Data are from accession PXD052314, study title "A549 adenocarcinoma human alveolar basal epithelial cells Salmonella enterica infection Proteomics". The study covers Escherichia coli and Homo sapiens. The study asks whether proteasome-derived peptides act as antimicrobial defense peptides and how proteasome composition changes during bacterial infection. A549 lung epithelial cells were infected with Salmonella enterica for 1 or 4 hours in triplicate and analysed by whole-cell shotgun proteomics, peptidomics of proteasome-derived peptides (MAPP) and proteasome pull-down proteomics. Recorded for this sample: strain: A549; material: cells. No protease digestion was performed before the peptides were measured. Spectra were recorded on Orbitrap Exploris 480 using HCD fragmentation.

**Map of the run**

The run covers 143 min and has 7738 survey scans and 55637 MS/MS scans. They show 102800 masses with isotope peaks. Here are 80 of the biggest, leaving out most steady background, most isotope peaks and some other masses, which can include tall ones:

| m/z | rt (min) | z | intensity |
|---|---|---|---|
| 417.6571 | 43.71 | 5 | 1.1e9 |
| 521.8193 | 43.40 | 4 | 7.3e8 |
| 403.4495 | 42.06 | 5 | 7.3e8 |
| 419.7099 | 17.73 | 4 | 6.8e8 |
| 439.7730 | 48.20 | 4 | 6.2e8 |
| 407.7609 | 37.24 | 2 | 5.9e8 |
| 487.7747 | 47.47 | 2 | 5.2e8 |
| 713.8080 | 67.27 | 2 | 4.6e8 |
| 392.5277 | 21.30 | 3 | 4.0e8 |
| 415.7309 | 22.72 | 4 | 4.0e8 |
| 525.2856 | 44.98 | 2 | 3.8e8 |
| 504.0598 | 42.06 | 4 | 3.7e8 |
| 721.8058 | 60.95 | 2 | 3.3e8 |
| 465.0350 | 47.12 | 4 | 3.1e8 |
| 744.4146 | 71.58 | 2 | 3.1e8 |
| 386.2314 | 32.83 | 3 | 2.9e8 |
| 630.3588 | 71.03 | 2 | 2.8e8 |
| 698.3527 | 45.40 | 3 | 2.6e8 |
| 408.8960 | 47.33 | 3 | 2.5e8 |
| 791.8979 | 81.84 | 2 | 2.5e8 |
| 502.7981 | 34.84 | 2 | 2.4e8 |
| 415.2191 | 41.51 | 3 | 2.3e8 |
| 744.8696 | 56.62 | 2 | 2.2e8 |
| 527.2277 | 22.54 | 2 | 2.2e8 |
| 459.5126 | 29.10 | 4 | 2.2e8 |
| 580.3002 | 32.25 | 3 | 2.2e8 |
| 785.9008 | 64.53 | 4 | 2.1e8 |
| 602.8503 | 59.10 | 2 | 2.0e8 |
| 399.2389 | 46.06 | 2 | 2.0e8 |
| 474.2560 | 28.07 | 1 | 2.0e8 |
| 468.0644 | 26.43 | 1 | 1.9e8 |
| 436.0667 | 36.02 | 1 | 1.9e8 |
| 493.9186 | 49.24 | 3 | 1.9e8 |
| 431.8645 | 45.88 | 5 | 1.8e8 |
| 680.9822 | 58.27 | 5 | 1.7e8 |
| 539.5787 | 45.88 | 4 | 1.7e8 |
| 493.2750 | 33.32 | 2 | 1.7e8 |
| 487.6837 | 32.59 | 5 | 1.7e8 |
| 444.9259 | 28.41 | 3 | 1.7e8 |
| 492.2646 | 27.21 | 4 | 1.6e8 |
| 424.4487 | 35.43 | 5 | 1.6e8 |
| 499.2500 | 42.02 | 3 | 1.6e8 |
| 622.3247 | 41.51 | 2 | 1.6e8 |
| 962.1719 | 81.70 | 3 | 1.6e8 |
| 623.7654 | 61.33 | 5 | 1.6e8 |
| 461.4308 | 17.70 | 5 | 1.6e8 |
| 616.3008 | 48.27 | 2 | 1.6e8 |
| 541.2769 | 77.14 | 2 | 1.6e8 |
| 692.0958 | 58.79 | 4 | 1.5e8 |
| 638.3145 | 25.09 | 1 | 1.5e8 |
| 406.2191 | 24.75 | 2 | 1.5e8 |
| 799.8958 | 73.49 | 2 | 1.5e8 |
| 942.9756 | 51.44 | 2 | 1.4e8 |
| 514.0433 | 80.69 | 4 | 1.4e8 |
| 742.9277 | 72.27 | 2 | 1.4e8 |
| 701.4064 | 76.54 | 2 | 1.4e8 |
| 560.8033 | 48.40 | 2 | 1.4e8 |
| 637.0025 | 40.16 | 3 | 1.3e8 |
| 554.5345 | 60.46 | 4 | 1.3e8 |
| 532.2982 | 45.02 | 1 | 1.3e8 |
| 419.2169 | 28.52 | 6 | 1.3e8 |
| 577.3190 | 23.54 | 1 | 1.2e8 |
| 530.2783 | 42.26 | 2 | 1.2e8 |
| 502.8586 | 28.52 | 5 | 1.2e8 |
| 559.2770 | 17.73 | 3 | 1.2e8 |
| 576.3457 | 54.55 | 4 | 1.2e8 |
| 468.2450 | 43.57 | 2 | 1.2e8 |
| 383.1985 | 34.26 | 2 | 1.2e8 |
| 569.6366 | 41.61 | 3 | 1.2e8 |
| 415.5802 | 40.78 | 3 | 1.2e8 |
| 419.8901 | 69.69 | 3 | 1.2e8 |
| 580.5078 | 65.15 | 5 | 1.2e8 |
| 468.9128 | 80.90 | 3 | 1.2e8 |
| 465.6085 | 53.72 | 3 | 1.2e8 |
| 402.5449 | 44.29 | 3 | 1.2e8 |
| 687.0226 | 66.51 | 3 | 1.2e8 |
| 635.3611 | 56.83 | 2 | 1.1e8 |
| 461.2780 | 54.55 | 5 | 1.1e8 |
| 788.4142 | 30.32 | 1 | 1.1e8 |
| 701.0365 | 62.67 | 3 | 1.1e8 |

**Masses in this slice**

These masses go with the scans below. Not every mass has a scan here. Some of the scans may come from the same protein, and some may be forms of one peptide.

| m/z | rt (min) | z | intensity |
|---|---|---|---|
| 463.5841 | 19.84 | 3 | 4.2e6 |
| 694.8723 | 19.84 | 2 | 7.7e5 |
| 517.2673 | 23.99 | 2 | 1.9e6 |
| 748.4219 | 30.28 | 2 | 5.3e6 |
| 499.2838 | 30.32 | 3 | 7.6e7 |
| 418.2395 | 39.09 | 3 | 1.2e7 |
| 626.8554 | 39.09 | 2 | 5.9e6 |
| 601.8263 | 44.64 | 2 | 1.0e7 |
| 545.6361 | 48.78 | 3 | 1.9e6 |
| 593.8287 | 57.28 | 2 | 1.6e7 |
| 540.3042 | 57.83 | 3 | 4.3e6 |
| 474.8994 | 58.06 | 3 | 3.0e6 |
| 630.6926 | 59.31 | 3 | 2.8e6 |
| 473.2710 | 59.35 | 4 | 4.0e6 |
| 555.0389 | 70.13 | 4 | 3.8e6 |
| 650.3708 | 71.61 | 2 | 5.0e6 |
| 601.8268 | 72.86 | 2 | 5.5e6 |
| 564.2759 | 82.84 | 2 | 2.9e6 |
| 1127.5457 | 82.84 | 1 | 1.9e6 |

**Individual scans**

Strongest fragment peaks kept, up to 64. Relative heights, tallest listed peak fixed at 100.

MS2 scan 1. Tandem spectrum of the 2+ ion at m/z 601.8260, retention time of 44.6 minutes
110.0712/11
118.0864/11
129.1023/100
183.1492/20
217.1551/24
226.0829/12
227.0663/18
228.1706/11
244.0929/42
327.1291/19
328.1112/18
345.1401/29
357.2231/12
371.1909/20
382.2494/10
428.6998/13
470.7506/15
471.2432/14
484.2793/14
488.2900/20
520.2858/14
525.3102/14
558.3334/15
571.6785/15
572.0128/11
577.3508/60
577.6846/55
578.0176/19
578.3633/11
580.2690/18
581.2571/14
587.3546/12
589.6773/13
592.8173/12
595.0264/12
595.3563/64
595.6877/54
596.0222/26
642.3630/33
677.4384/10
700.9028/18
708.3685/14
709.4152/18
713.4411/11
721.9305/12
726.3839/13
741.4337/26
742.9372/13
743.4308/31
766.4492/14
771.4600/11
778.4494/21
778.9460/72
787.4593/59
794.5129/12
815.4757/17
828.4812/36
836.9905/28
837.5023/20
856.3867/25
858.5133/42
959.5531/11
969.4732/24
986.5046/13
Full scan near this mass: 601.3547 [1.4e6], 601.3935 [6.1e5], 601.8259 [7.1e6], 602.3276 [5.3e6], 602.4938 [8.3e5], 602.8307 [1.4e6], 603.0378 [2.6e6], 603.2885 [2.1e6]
Putative peptide: QDTPGVKM(+15.99)IVV
Confidence: very high, 99%
Not ruled out: none
Protein: ATP-citrate synthase (ACLY, P53396)
Labelled peaks:
| m/z | ion |
|---|---|
| 244.09 | b2 |
| 858.51 | y8 |
| 642.36 | int PGVKM(+15.99)I |
| 345.14 | b3 |
| 856.39 | b8-NH3 |
| 217.16 | y2 |
| 969.47 | b9-NH3 |
| 488.29 | int VKM(+15.99)I |
| 327.13 | b3-H2O |
| 227.07 | b2-NH3 |
| 580.27 | b6-H2O |
| 328.11 | b3-NH3 |
| 708.37 | b7-H2O |
| 581.26 | b6-NH3 |
| 726.38 | b7 |
| 986.50 | b9 |
| 428.70 | b8-NH3^2+ |
| 226.08 | b2-H2O |
| 794.51 | y8-CH4SO |
| 592.82 | p-H2O^2+ |
| 118.09 | y1 |
| 959.55 | y9 |

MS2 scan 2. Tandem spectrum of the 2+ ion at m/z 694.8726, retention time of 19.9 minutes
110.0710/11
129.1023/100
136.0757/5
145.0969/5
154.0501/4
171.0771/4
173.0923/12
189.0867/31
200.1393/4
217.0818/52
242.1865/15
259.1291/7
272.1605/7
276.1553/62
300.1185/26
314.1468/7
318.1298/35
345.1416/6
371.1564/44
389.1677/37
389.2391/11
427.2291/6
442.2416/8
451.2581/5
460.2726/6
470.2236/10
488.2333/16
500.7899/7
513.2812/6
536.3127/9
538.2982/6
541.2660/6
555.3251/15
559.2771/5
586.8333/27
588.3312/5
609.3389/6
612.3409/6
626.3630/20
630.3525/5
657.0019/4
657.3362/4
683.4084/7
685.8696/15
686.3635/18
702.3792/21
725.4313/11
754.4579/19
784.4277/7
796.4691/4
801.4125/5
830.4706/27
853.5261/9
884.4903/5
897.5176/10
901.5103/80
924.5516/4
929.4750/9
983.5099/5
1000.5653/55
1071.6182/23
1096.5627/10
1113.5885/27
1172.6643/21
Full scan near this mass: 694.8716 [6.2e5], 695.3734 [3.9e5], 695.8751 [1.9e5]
Putative peptide: SETAVAKNQALKE
Confidence: very high, 99%
Not ruled out: none
Protein: ATP-citrate synthase (ACLY, P53396)
Labelled peaks:
| m/z | ion |
|---|---|
| 901.51 | y8 |
| 276.16 | y2 |
| 1000.57 | y9 |
| 217.08 | b2 |
| 371.16 | b4-H2O |
| 389.17 | b4 |
| 318.13 | b3 |
| 189.09 | a2 |
| 830.47 | y7 |
| 1113.59 | b11 |
| 586.83 | y11^2+ |
| 300.12 | b3-H2O |
| 1071.62 | y10 |
| 702.38 | y6 |
| 1172.66 | y11 |
| 686.36 | p-NH3^2+ |
| 488.23 | b5 |
| 242.19 | int LK |
| 685.87 | p-H2O^2+ |
| 173.09 | int TA |
| 389.24 | y3 |
| 1096.56 | b11-NH3 |
| 470.22 | b5-H2O |
| 536.31 | y10^2+ |
| 929.48 | b9 |
| 442.24 | int AKNQ |
| 272.16 | int TAV |
| 259.13 | y2-NH3 |
| 500.79 | y9^2+ |
| 314.15 | int NQA |
| 612.34 | b12-H2O^2+ |
| 427.23 | int NQAL |
| 541.27 | b6-H2O |
| 460.27 | y4 |
| 145.10 | int TA-CO |
| 801.41 | b8 |
| 559.28 | b6 |
| 884.49 | y8-NH3 |
| 451.26 | y8^2+ |
| 588.33 | y5 |
| 200.14 | int AK |

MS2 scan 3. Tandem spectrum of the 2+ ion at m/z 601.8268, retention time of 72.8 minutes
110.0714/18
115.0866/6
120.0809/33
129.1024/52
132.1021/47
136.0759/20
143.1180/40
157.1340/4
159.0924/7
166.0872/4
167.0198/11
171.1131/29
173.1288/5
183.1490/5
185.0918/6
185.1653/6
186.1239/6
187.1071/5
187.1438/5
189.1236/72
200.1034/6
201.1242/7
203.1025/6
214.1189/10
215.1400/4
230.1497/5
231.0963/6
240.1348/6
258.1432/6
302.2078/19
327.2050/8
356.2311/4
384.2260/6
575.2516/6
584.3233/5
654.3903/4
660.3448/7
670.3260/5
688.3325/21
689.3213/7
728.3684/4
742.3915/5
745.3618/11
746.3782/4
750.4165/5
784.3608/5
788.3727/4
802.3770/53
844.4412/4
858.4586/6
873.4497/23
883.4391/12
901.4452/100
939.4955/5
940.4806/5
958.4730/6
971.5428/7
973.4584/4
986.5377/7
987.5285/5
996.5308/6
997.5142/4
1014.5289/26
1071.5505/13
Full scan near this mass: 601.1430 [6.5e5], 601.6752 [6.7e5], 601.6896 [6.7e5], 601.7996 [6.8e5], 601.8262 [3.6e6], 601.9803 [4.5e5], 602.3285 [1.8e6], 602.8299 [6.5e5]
Putative peptide: KEEMGIGGVLGL
Confidence: very high, 99%
Not ruled out: none
Protein: ATP-citrate synthase (ACLY, P53396)
Labelled peaks:
| m/z | ion |
|---|---|
| 901.45 | b9 |
| 189.12 | y2 |
| 802.38 | b8 |
| 132.10 | y1 |
| 171.11 | y2-H2O |
| 1014.53 | b10 |
| 873.45 | a9 |
| 688.33 | b6 |
| 302.21 | y3 |
| 1071.55 | b11 |
| 883.44 | b9-H2O |
| 745.36 | b7 |
| 214.12 | int GGV |
| 327.21 | int IGGV |
| 986.54 | a10 |
| 575.25 | b5 |
| 240.13 | b2-H2O |
| 258.14 | b2 |
| 784.36 | b8-H2O |
| 670.33 | b6-H2O |
| 230.15 | a2 |

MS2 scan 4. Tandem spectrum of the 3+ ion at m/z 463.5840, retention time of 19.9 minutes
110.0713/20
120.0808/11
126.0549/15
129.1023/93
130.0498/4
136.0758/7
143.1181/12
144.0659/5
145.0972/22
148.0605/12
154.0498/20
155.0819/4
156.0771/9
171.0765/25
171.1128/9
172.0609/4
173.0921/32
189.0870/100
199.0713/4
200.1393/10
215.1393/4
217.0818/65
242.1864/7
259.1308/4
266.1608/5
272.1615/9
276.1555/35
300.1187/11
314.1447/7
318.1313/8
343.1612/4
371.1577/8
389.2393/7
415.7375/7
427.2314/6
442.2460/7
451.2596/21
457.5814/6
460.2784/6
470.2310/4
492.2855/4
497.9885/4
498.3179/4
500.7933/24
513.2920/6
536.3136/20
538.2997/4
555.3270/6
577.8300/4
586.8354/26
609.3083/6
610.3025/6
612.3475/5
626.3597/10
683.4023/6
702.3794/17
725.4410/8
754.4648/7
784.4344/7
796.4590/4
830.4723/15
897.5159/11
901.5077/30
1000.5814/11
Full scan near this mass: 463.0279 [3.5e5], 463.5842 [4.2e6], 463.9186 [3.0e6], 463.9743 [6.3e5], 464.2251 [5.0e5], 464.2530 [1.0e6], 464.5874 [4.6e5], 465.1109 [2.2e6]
Same neutral mass as scan 2, at another charge and at about the same time. Recurring here: scan 2's y6, y7, y8, y8^2+, y9, y9^2+, y10^2+ and y11^2+.
Putative peptide: SETAVAKNQALKE
Confidence: very high, 99%
Not ruled out: none
Protein: ATP-citrate synthase (ACLY, P53396)
Labelled peaks:
| m/z | ion |
|---|---|
| 189.09 | a2 |
| 217.08 | b2 |
| 276.16 | y2 |
| 173.09 | int TA |
| 901.51 | y8 |
| 586.84 | y11^2+ |
| 500.79 | y9^2+ |
| 145.10 | int TA-CO |
| 451.26 | y8^2+ |
| 536.31 | y10^2+ |
| 702.38 | y6 |
| 830.47 | y7 |
| 143.12 | int AV-CO |
| 148.06 | y1 |
| 1000.58 | y9 |
| 300.12 | b3-H2O |
| 200.14 | int AK |
| 272.16 | int TAV |
| 171.11 | int AV |
| 371.16 | b4-H2O |
| 318.13 | b3 |
| 389.24 | y3 |
| 314.14 | int NQA |
| 242.19 | int LK |
| 415.74 | y7^2+ |
| 457.58 | p-H2O^3+ |
| 427.23 | int NQAL |
| 460.28 | y4 |
| 612.35 | b12-H2O^2+ |
| 130.05 | y1-H2O |
| 577.83 | y11-H2O^2+ |
| 155.08 | int TA-H2O |
| 199.07 | b2-H2O |
| 259.13 | y2-NH3 |

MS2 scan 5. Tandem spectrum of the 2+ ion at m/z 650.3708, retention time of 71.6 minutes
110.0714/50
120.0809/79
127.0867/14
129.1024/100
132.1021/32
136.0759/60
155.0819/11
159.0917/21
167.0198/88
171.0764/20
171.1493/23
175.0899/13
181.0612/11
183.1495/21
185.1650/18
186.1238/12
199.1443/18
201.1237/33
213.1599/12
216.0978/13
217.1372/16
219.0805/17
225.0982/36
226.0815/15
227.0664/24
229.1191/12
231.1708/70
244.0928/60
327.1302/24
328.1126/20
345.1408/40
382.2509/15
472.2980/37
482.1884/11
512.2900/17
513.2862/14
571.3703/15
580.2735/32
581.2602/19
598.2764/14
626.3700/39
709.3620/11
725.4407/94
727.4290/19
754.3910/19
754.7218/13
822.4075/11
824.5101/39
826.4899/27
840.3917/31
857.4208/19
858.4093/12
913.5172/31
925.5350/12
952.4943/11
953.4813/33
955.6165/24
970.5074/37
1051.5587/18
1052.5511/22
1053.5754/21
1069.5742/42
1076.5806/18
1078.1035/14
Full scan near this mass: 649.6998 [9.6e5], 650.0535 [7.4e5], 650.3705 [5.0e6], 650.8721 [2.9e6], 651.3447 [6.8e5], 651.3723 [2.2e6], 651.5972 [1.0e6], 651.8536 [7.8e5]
Putative peptide: QDTPGVKMIVVL
Confidence: very high, 99%
Not ruled out: none
Protein: ATP-citrate synthase (ACLY, P53396)
Labelled peaks:
| m/z | ion |
|---|---|
| 231.17 | y2 |
| 244.09 | b2 |
| 1069.57 | b10 |
| 345.14 | b3 |
| 626.37 | int PGVKMI |
| 472.30 | int VKMI |
| 970.51 | b9 |
| 953.48 | b9-NH3 |
| 132.10 | y1 |
| 580.27 | b6-H2O |
| 840.39 | b8-NH3 |
| 227.07 | b2-NH3 |
| 327.13 | b3-H2O |
| 1052.55 | b10-NH3 |
| 328.11 | b3-NH3 |
| 581.26 | b6-NH3 |
| 857.42 | b8 |
| 1051.56 | b10-H2O |
| 226.08 | b2-H2O |
| 513.29 | int PGVKM |
| 216.10 | a2 |
| 213.16 | y2-H2O |
| 952.49 | b9-H2O |
| 482.19 | b5-NH3 |

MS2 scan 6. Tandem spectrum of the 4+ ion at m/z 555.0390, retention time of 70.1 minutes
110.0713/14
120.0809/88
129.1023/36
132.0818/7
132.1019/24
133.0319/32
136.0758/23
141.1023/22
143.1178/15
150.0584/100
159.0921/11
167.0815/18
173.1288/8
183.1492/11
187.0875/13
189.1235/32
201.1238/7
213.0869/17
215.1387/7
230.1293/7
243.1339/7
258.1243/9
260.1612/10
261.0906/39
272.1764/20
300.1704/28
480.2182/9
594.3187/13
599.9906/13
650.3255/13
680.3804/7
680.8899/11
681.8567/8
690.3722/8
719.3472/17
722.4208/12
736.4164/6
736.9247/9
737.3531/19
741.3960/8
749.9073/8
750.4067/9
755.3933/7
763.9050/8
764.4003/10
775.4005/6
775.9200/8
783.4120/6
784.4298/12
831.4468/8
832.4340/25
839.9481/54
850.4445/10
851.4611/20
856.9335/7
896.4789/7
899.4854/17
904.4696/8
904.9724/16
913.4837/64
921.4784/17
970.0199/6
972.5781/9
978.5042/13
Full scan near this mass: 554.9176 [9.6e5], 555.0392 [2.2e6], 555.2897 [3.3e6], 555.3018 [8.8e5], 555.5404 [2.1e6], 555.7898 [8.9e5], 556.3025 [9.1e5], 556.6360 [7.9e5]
Putative peptide: LWFQKRLPKYSCQFIEM
Confidence: very high, 99%
Not ruled out: none
Protein: ATP-citrate synthase (ACLY, P53396)
Labelled peaks:
| m/z | ion |
|---|---|
| 150.06 | y1 |
| 120.08 | imm F |
| 913.48 | b14^2+ |
| 839.95 | b13^2+ |
| 261.09 | y2-H2O |
| 300.17 | b2 |
| 136.08 | imm Y |
| 272.18 | a2 |
| 904.97 | b14-NH3^2+ |
| 159.09 | imm W |
| 972.58 | b7 |
| 904.47 | b14-H2O^2+ |
| 775.92 | b12^2+ |
| 215.14 | int IE-CO |
| 243.13 | int IE |
| 970.02 | b15^2+ |

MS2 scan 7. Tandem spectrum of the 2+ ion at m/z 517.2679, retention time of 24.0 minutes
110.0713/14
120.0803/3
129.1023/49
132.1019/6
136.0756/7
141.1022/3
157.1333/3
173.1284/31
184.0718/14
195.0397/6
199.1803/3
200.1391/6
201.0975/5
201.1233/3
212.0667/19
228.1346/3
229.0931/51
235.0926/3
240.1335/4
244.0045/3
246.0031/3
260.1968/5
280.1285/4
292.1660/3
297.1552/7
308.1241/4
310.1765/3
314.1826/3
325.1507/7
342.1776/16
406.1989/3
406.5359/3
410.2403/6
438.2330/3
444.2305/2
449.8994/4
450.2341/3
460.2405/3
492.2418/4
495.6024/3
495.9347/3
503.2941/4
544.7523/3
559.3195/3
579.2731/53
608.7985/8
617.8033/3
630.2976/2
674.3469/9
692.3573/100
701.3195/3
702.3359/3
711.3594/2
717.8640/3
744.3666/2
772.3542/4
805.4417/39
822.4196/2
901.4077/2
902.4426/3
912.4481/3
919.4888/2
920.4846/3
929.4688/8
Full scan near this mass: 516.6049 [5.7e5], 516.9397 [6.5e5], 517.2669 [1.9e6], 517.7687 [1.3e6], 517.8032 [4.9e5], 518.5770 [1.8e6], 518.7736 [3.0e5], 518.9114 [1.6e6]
Putative peptide: NNIISRTTD
Confidence: very high, 99%
Not ruled out: none
Protein: ATP-citrate synthase (ACLY, P53396)
Labelled peaks:
| m/z | ion |
|---|---|
| 692.36 | y6 |
| 579.27 | y5 |
| 229.09 | b2 |
| 805.44 | y7 |
| 173.13 | int IS-CO |
| 212.07 | b2-NH3 |
| 342.18 | b3 |
| 674.35 | y6-H2O |
| 325.15 | b3-NH3 |
| 200.14 | int NI-CO |
| 201.10 | a2 |
| 492.24 | y4 |
| 235.09 | y2 |
| 201.12 | int IS |
| 314.18 | a3 |
| 228.13 | int NI |
| 438.23 | b4-NH3 |
| 919.49 | y8 |

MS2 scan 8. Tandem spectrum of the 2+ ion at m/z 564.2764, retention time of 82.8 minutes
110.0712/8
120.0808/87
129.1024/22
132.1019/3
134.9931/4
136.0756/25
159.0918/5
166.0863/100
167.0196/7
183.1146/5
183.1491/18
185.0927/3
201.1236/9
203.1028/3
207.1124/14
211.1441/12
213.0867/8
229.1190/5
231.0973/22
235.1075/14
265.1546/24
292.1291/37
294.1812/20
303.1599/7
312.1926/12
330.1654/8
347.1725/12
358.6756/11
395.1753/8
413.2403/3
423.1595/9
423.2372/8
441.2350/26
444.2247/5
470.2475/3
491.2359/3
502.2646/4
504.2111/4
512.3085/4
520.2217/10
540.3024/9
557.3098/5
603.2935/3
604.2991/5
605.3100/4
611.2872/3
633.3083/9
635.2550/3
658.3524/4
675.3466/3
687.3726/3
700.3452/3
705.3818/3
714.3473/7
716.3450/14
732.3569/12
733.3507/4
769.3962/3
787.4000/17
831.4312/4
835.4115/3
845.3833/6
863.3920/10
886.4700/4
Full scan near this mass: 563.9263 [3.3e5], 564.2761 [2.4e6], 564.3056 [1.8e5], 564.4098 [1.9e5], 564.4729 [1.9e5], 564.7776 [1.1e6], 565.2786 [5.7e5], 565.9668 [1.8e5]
Putative peptide: YAGMPITEVF
Confidence: very high, 98%
Not ruled out: none
Protein: ATP-citrate synthase (ACLY, P53396)
Labelled peaks:
| m/z | ion |
|---|---|
| 166.09 | y1 |
| 120.08 | imm F |
| 292.13 | b3 |
| 441.24 | int PITE |
| 136.08 | imm Y |
| 265.15 | y2 |
| 231.10 | int TE |
| 294.18 | int PIT-H2O |
| 183.15 | int PI-CO |
| 207.11 | a2 |
| 235.11 | b2 |
| 716.35 | b7-H2O |
| 211.14 | int PI |
| 312.19 | int PIT |
| 863.39 | b8 |
| 520.22 | b5 |
| 201.12 | int EV-CO |
| 633.31 | b6 |
| 540.30 | int PITEV |
| 330.17 | int TEV |
| 213.09 | int TE-H2O |
| 845.38 | b8-H2O |
| 229.12 | int EV |
| 605.31 | a6 |
| 203.10 | int TE-CO |
| 687.37 | y6-H2O |
| 705.38 | y6 |

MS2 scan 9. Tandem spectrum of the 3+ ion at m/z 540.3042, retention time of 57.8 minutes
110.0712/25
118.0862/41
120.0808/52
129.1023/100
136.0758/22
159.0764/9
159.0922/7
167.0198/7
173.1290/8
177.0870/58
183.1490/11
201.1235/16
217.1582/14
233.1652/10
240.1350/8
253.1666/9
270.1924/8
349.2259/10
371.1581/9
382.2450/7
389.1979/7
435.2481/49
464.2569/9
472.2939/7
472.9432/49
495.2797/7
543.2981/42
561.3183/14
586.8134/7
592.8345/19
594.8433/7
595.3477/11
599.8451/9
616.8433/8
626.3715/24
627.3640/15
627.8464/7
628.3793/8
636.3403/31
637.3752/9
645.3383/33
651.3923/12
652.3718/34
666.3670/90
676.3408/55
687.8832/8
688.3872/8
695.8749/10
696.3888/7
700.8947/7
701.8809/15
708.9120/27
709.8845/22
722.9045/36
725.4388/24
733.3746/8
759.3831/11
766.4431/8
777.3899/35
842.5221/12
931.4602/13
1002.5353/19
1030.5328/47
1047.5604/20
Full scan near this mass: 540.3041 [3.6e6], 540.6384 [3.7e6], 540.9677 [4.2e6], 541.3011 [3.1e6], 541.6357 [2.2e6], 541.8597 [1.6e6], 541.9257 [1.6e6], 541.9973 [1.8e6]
Putative peptide: LRYQDTPGVKMIVV
Confidence: very high, 99%
Not ruled out: none
Protein: ATP-citrate synthase (ACLY, P53396)
Labelled peaks:
| m/z | ion |
|---|---|
| 676.34 | b5 |
| 1030.53 | b9 |
| 543.30 | b4-H2O |
| 118.09 | y1 |
| 777.39 | b6 |
| 645.34 | b11^2+ |
| 636.34 | b11-H2O^2+ |
| 626.37 | int PGVKMI |
| 136.08 | imm Y |
| 1002.54 | a9 |
| 701.88 | b12^2+ |
| 561.32 | b4 |
| 217.16 | y2 |
| 931.46 | b8 |
| 842.52 | y8 |
| 759.38 | b6-H2O |
| 253.17 | b2-NH3 |
| 371.16 | int DTPG |
| 270.19 | b2 |
| 472.29 | int VKMI |
| 389.20 | b6^2+ |
| 382.25 | int PGVK |

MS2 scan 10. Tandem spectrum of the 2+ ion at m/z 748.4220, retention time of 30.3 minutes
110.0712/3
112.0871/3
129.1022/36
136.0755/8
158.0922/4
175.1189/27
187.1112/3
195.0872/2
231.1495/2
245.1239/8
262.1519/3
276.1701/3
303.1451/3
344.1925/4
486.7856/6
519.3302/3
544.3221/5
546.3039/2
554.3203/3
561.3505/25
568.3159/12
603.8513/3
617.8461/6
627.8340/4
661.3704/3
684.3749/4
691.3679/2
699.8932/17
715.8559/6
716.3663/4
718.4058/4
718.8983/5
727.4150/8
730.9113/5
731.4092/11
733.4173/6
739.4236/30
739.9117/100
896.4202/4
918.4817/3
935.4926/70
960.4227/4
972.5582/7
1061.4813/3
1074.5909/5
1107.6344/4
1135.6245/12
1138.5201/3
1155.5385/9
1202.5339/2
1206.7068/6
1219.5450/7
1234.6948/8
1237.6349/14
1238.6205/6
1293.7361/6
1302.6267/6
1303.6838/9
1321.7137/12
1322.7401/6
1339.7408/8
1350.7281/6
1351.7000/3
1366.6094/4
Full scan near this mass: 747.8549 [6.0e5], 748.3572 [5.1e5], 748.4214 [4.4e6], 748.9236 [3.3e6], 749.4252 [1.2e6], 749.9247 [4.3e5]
Putative peptide: KLYRPGSVAYVSR
Confidence: very high, 99%
Not ruled out: none
Protein: ATP-citrate synthase (ACLY, P53396)
Labelled peaks:
| m/z | ion |
|---|---|
| 739.91 | p-NH3^2+ |
| 935.49 | y9 |
| 739.42 | p-H2O^2+ |
| 175.12 | y1 |
| 561.35 | b4 |
| 1237.63 | y11-NH3 |
| 1135.62 | b10 |
| 1321.71 | b12 |
| 568.32 | b10^2+ |
| 245.12 | y2-NH3 |
| 1234.69 | b11 |
| 136.08 | imm Y |
| 972.56 | b9 |
| 617.85 | b11^2+ |
| 1293.74 | a12 |
| 1206.71 | a11 |
| 1350.73 | y12-NH3 |
| 486.79 | b9^2+ |
| 544.32 | b4-NH3 |
| 344.19 | y3-NH3 |
| 627.83 | y11^2+ |
| 1107.63 | a10 |
| 684.37 | y12^2+ |
| 158.09 | y1-NH3 |
| 262.15 | y2 |
| 661.37 | b12^2+ |
| 112.09 | imm R-NH3 |
| 546.30 | y10^2+ |

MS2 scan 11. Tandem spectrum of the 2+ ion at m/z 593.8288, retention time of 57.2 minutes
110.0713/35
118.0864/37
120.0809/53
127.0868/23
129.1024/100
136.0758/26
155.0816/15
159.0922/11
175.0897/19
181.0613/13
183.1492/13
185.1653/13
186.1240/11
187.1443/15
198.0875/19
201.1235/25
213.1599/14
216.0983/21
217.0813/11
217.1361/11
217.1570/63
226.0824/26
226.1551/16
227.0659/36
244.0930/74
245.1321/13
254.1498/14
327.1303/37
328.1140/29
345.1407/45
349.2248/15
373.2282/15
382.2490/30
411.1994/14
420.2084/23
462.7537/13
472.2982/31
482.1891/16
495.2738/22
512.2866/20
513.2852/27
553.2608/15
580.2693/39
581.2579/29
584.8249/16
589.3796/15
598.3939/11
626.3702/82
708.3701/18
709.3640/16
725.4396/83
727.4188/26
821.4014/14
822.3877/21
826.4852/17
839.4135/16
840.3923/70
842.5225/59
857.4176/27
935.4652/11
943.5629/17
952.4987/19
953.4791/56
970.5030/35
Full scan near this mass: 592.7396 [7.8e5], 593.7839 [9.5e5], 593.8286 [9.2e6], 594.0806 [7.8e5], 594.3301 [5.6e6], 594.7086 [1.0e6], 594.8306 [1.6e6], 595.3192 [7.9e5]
Relative to scan 1, this peptide measures about 15.99 Da lighter. Shared peaks include that scan's b2, b3, y1 and y2. Shifted by that mass: that scan's b9 to 970.50, y8 to 842.52, y9 to 943.56.
Putative peptide: QDTPGVKMIVV
Confidence: very high, 99%
Not ruled out: none
Protein: ATP-citrate synthase (ACLY, P53396)
Labelled peaks:
| m/z | ion |
|---|---|
| 626.37 | int PGVKMI |
| 244.09 | b2 |
| 840.39 | b8-NH3 |
| 217.16 | y2 |
| 842.52 | y8 |
| 953.48 | b9-NH3 |
| 345.14 | b3 |
| 580.27 | b6-H2O |
| 327.13 | b3-H2O |
| 118.09 | y1 |
| 227.07 | b2-NH3 |
| 970.50 | b9 |
| 472.30 | int VKMI |
| 328.11 | b3-NH3 |
| 581.26 | b6-NH3 |
| 513.29 | int PGVKM |
| 857.42 | b8 |
| 226.08 | b2-H2O |
| 420.21 | b8-H2O^2+ |
| 127.09 | int PG-CO |
| 216.10 | a2 |
| 952.50 | b9-H2O |
| 708.37 | b7-H2O |
| 943.56 | y9 |
| 482.19 | b5-NH3 |
| 839.41 | b8-H2O |
| 584.82 | p-H2O^2+ |
| 373.23 | int KMI |
| 589.38 | y5 |
| 155.08 | int PG |
| 254.15 | int PGV |
| 213.16 | int IV |
| 245.13 | int MI |
| 185.17 | int IV-CO |
| 217.08 | int DT |
| 217.14 | int MI-CO |

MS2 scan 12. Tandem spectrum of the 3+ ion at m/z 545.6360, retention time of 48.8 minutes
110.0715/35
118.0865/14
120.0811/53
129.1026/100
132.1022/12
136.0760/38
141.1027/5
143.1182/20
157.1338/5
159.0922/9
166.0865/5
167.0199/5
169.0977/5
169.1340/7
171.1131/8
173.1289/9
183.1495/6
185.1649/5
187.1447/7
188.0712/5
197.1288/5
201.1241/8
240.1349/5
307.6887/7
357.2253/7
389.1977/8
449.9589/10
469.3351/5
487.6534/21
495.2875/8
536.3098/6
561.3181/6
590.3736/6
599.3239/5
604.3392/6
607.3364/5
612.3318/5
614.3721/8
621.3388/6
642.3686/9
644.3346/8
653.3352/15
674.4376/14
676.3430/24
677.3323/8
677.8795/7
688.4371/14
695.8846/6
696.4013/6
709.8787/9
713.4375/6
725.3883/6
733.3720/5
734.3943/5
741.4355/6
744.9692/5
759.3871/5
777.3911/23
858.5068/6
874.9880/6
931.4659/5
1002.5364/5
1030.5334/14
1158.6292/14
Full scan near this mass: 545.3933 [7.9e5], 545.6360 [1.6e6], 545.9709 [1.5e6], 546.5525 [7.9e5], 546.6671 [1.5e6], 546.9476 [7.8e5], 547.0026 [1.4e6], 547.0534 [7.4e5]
Compared with scan 9, the neutral mass is about 16.00 Da heavier. Recurring here: that scan's b4, b5, b6, b6^2+, b8, b9 and y1. Shifted by that mass, divided by the ion's charge: that scan's b11^2+ to 653.34, b12^2+ to 709.88, y8 to 858.51.
Putative peptide: LRYQDTPGVKM(+15.99)IVV
Confidence: very high, 99%
Not ruled out: none
Protein: ATP-citrate synthase (ACLY, P53396)
Labelled peaks:
| m/z | ion |
|---|---|
| 136.08 | imm Y |
| 676.34 | b5 |
| 777.39 | b6 |
| 653.34 | b11^2+ |
| 1030.53 | b9 |
| 1158.63 | b10 |
| 118.09 | y1 |
| 709.88 | b12^2+ |
| 642.37 | int PGVKM(+15.99)I |
| 389.20 | b6^2+ |
| 644.33 | b11-H2O^2+ |
| 561.32 | b4 |
| 858.51 | y8 |
| 1002.54 | a9 |
| 759.39 | b6-H2O |
| 931.47 | b8 |

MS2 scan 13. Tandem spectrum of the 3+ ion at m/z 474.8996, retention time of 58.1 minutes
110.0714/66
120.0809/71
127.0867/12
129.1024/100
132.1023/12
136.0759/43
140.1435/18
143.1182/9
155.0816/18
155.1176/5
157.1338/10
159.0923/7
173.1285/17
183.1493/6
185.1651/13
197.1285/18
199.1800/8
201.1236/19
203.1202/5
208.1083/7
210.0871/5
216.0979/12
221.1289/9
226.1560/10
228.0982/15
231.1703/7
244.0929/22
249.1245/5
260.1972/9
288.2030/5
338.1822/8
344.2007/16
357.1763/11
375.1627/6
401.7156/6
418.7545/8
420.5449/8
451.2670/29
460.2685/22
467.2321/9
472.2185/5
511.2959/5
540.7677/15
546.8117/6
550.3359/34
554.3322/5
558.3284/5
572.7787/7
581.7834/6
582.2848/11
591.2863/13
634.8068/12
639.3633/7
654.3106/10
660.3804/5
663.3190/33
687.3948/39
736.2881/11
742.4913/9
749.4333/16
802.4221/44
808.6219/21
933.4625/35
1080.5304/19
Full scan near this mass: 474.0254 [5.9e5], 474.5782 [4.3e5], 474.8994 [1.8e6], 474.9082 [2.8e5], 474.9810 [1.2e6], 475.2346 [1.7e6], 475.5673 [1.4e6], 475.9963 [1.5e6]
Putative peptide: PGSTFMDHVLRY
Confidence: very high, 99%
Not ruled out: none
Protein: ATP-citrate synthase (ACLY, P53396)
Labelled peaks:
| m/z | ion |
|---|---|
| 120.08 | imm F |
| 110.07 | imm H |
| 802.42 | y6 |
| 136.08 | imm Y |
| 687.39 | y5 |
| 933.46 | y7 |
| 550.34 | y4 |
| 663.32 | y11^2+ |
| 451.27 | y3 |
| 1080.53 | y8 |
| 155.08 | b2 |
| 344.20 | y5^2+ |
| 540.77 | y8^2+ |
| 127.09 | a2 |
| 634.81 | y10^2+ |
| 582.28 | y9-H2O^2+ |
| 654.31 | y11-H2O^2+ |
| 467.23 | y7^2+ |
| 221.13 | int TF-CO |
| 338.18 | y2 |
| 401.72 | y6^2+ |
| 249.12 | int TF |
| 472.22 | b5-H2O |

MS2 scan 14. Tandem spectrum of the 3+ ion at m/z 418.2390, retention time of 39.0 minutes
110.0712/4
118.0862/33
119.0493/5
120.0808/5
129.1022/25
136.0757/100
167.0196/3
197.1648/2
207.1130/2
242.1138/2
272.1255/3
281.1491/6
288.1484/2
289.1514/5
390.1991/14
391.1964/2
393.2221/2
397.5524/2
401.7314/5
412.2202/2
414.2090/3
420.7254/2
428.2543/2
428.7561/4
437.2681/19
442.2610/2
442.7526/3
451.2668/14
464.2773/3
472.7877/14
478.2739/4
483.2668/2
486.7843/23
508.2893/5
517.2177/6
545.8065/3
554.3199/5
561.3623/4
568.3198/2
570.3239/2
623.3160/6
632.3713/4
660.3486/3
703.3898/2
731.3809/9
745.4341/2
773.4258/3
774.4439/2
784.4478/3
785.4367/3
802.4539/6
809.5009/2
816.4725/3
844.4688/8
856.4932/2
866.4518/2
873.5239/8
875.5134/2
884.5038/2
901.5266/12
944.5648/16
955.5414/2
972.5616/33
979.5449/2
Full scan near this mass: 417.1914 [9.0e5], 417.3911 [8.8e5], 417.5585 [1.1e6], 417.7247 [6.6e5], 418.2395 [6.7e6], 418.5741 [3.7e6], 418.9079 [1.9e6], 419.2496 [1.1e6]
Relative to scan 10, this peptide measures about 243.13 Da lighter. Recurring here: that scan's b9, b9^2+ and b10^2+.
Putative peptide: KLYRPGSVAYV
Confidence: high, 90%
Not ruled out: none
Protein: ATP-citrate synthase (ACLY, P53396)
Labelled peaks:
| m/z | ion |
|---|---|
| 136.08 | imm Y |
| 118.09 | y1 |
| 972.56 | b9 |
| 486.78 | b9^2+ |
| 944.56 | a9 |
| 451.27 | b8^2+ |
| 901.53 | b8 |
| 873.52 | a8 |
| 281.15 | y2 |
| 802.45 | b7 |
| 401.73 | b7^2+ |
| 478.27 | b9-NH3^2+ |
| 442.75 | b8-NH3^2+ |
| 784.45 | b7-H2O |
| 785.44 | b7-NH3 |
| 568.32 | b10^2+ |
| 393.22 | b7-NH3^2+ |
| 884.50 | b8-NH3 |
| 442.26 | b8-H2O^2+ |
| 242.11 | int PGS |
| 412.22 | int PGSVA |
| 955.54 | b9-NH3 |

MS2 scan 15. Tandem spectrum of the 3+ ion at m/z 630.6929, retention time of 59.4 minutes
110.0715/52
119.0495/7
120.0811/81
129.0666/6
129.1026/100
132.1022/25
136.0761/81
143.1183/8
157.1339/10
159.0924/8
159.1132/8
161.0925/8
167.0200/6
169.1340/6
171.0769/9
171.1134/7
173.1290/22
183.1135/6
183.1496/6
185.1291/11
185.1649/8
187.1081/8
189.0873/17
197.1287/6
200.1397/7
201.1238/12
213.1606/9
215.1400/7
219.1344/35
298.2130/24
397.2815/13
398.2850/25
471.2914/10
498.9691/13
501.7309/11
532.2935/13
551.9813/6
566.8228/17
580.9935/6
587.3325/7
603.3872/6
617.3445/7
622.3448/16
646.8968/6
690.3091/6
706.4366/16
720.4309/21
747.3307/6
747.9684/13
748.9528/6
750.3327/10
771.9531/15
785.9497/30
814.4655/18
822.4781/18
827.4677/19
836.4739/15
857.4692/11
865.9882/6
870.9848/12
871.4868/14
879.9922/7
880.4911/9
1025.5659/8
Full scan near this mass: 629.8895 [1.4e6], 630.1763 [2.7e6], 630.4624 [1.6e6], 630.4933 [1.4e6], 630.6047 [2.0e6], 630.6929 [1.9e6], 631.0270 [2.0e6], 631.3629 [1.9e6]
Putative peptide: ARELGLIRKPASFMTSI
Confidence: high, 90%
Not ruled out: none
Protein: ATP-citrate synthase (ACLY, P53396)
Labelled peaks:
| m/z | ion |
|---|---|
| 120.08 | imm F |
| 219.13 | y2 |
| 785.95 | b14^2+ |
| 132.10 | y1 |
| 720.43 | b13^2+ |
| 827.47 | b15-H2O^2+ |
| 836.47 | b15^2+ |
| 871.49 | b16-H2O^2+ isotope |
| 397.28 | int LGLI |
| 201.12 | y2-H2O |
| 870.98 | b16-H2O^2+ |
| 880.49 | b16^2+ isotope |
| 617.34 | y11-NH3^2+ |
| 879.99 | b16^2+ |
| 646.90 | b12^2+ |

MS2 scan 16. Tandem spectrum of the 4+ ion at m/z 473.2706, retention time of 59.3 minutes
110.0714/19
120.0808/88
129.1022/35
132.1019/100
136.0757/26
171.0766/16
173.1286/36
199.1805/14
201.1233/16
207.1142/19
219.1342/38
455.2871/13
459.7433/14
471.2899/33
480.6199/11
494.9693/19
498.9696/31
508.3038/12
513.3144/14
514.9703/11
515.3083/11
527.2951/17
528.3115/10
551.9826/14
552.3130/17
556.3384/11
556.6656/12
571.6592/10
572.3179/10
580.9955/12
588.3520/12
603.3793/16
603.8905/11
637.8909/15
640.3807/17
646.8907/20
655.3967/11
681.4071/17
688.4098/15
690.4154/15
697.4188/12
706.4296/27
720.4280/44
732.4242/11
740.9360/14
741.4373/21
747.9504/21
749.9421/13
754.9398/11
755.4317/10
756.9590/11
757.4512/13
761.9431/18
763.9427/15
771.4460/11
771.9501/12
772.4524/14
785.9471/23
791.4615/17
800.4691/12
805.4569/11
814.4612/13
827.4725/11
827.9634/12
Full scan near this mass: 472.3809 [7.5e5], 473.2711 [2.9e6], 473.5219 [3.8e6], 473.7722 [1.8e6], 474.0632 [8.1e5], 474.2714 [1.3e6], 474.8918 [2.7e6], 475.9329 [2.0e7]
The same neutral mass as scan 15, at another charge and at about the same time. The peaks in common include scan 15's b12^2+, b13^2+, b14^2+, y1 and y2.
Putative peptide: ARELGLIRKPASFMTSI
Confidence: very high, 99%
Not ruled out: none
Protein: ATP-citrate synthase (ACLY, P53396)
Labelled peaks:
| m/z | ion |
|---|---|
| 132.10 | y1 |
| 120.08 | imm F |
| 720.43 | b13^2+ |
| 219.13 | y2 |
| 785.95 | b14^2+ |
| 646.89 | b12^2+ |
| 527.30 | b5 |
| 640.38 | b6 |
| 603.38 | b11^2+ |
| 201.12 | y2-H2O |
| 637.89 | b12-H2O^2+ |
| 455.29 | b8^2+ |
| 827.96 | b15-NH3^2+ |
| 827.47 | b15-H2O^2+ |
| 480.62 | b13^3+ |

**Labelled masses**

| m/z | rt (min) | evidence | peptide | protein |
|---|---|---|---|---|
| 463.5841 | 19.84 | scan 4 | SETAVAKNQALKE | ACLY |
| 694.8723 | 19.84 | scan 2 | SETAVAKNQALKE | ACLY |
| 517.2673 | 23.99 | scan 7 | NNIISRTTD | ACLY |
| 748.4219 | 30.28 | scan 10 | KLYRPGSVAYVSR | ACLY |
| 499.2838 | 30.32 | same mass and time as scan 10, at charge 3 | KLYRPGSVAYVSR | ACLY |
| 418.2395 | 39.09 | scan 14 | KLYRPGSVAYV | ACLY |
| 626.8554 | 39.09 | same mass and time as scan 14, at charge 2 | KLYRPGSVAYV | ACLY |
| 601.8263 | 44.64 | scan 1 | QDTPGVKM(+15.99)IVV | ACLY |
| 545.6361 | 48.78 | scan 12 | LRYQDTPGVKM(+15.99)IVV | ACLY |
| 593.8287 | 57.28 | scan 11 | QDTPGVKMIVV | ACLY |
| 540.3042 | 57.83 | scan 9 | LRYQDTPGVKMIVV | ACLY |
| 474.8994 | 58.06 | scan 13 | PGSTFMDHVLRY | ACLY |
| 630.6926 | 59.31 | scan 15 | ARELGLIRKPASFMTSI | ACLY |
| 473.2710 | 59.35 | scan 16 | ARELGLIRKPASFMTSI | ACLY |
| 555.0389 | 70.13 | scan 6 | LWFQKRLPKYSCQFIEM | ACLY |
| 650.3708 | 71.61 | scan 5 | QDTPGVKMIVVL | ACLY |
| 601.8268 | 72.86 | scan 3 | KEEMGIGGVLGL | ACLY |
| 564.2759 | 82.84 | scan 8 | YAGMPITEVF | ACLY |
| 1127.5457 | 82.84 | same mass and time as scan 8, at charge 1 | YAGMPITEVF | ACLY |

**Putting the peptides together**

- Scans 1, 2, 3, 4, 5, 6, 7, 8, 9, 10, 11, 12, 13, 14, 15 and 16: 12 peptides of ATP-citrate synthase (ACLY, P53396). These scans cover residues 650-662, 671-679, 693-716, 769-781, 828-844 and 854-892 of its 1101 residues.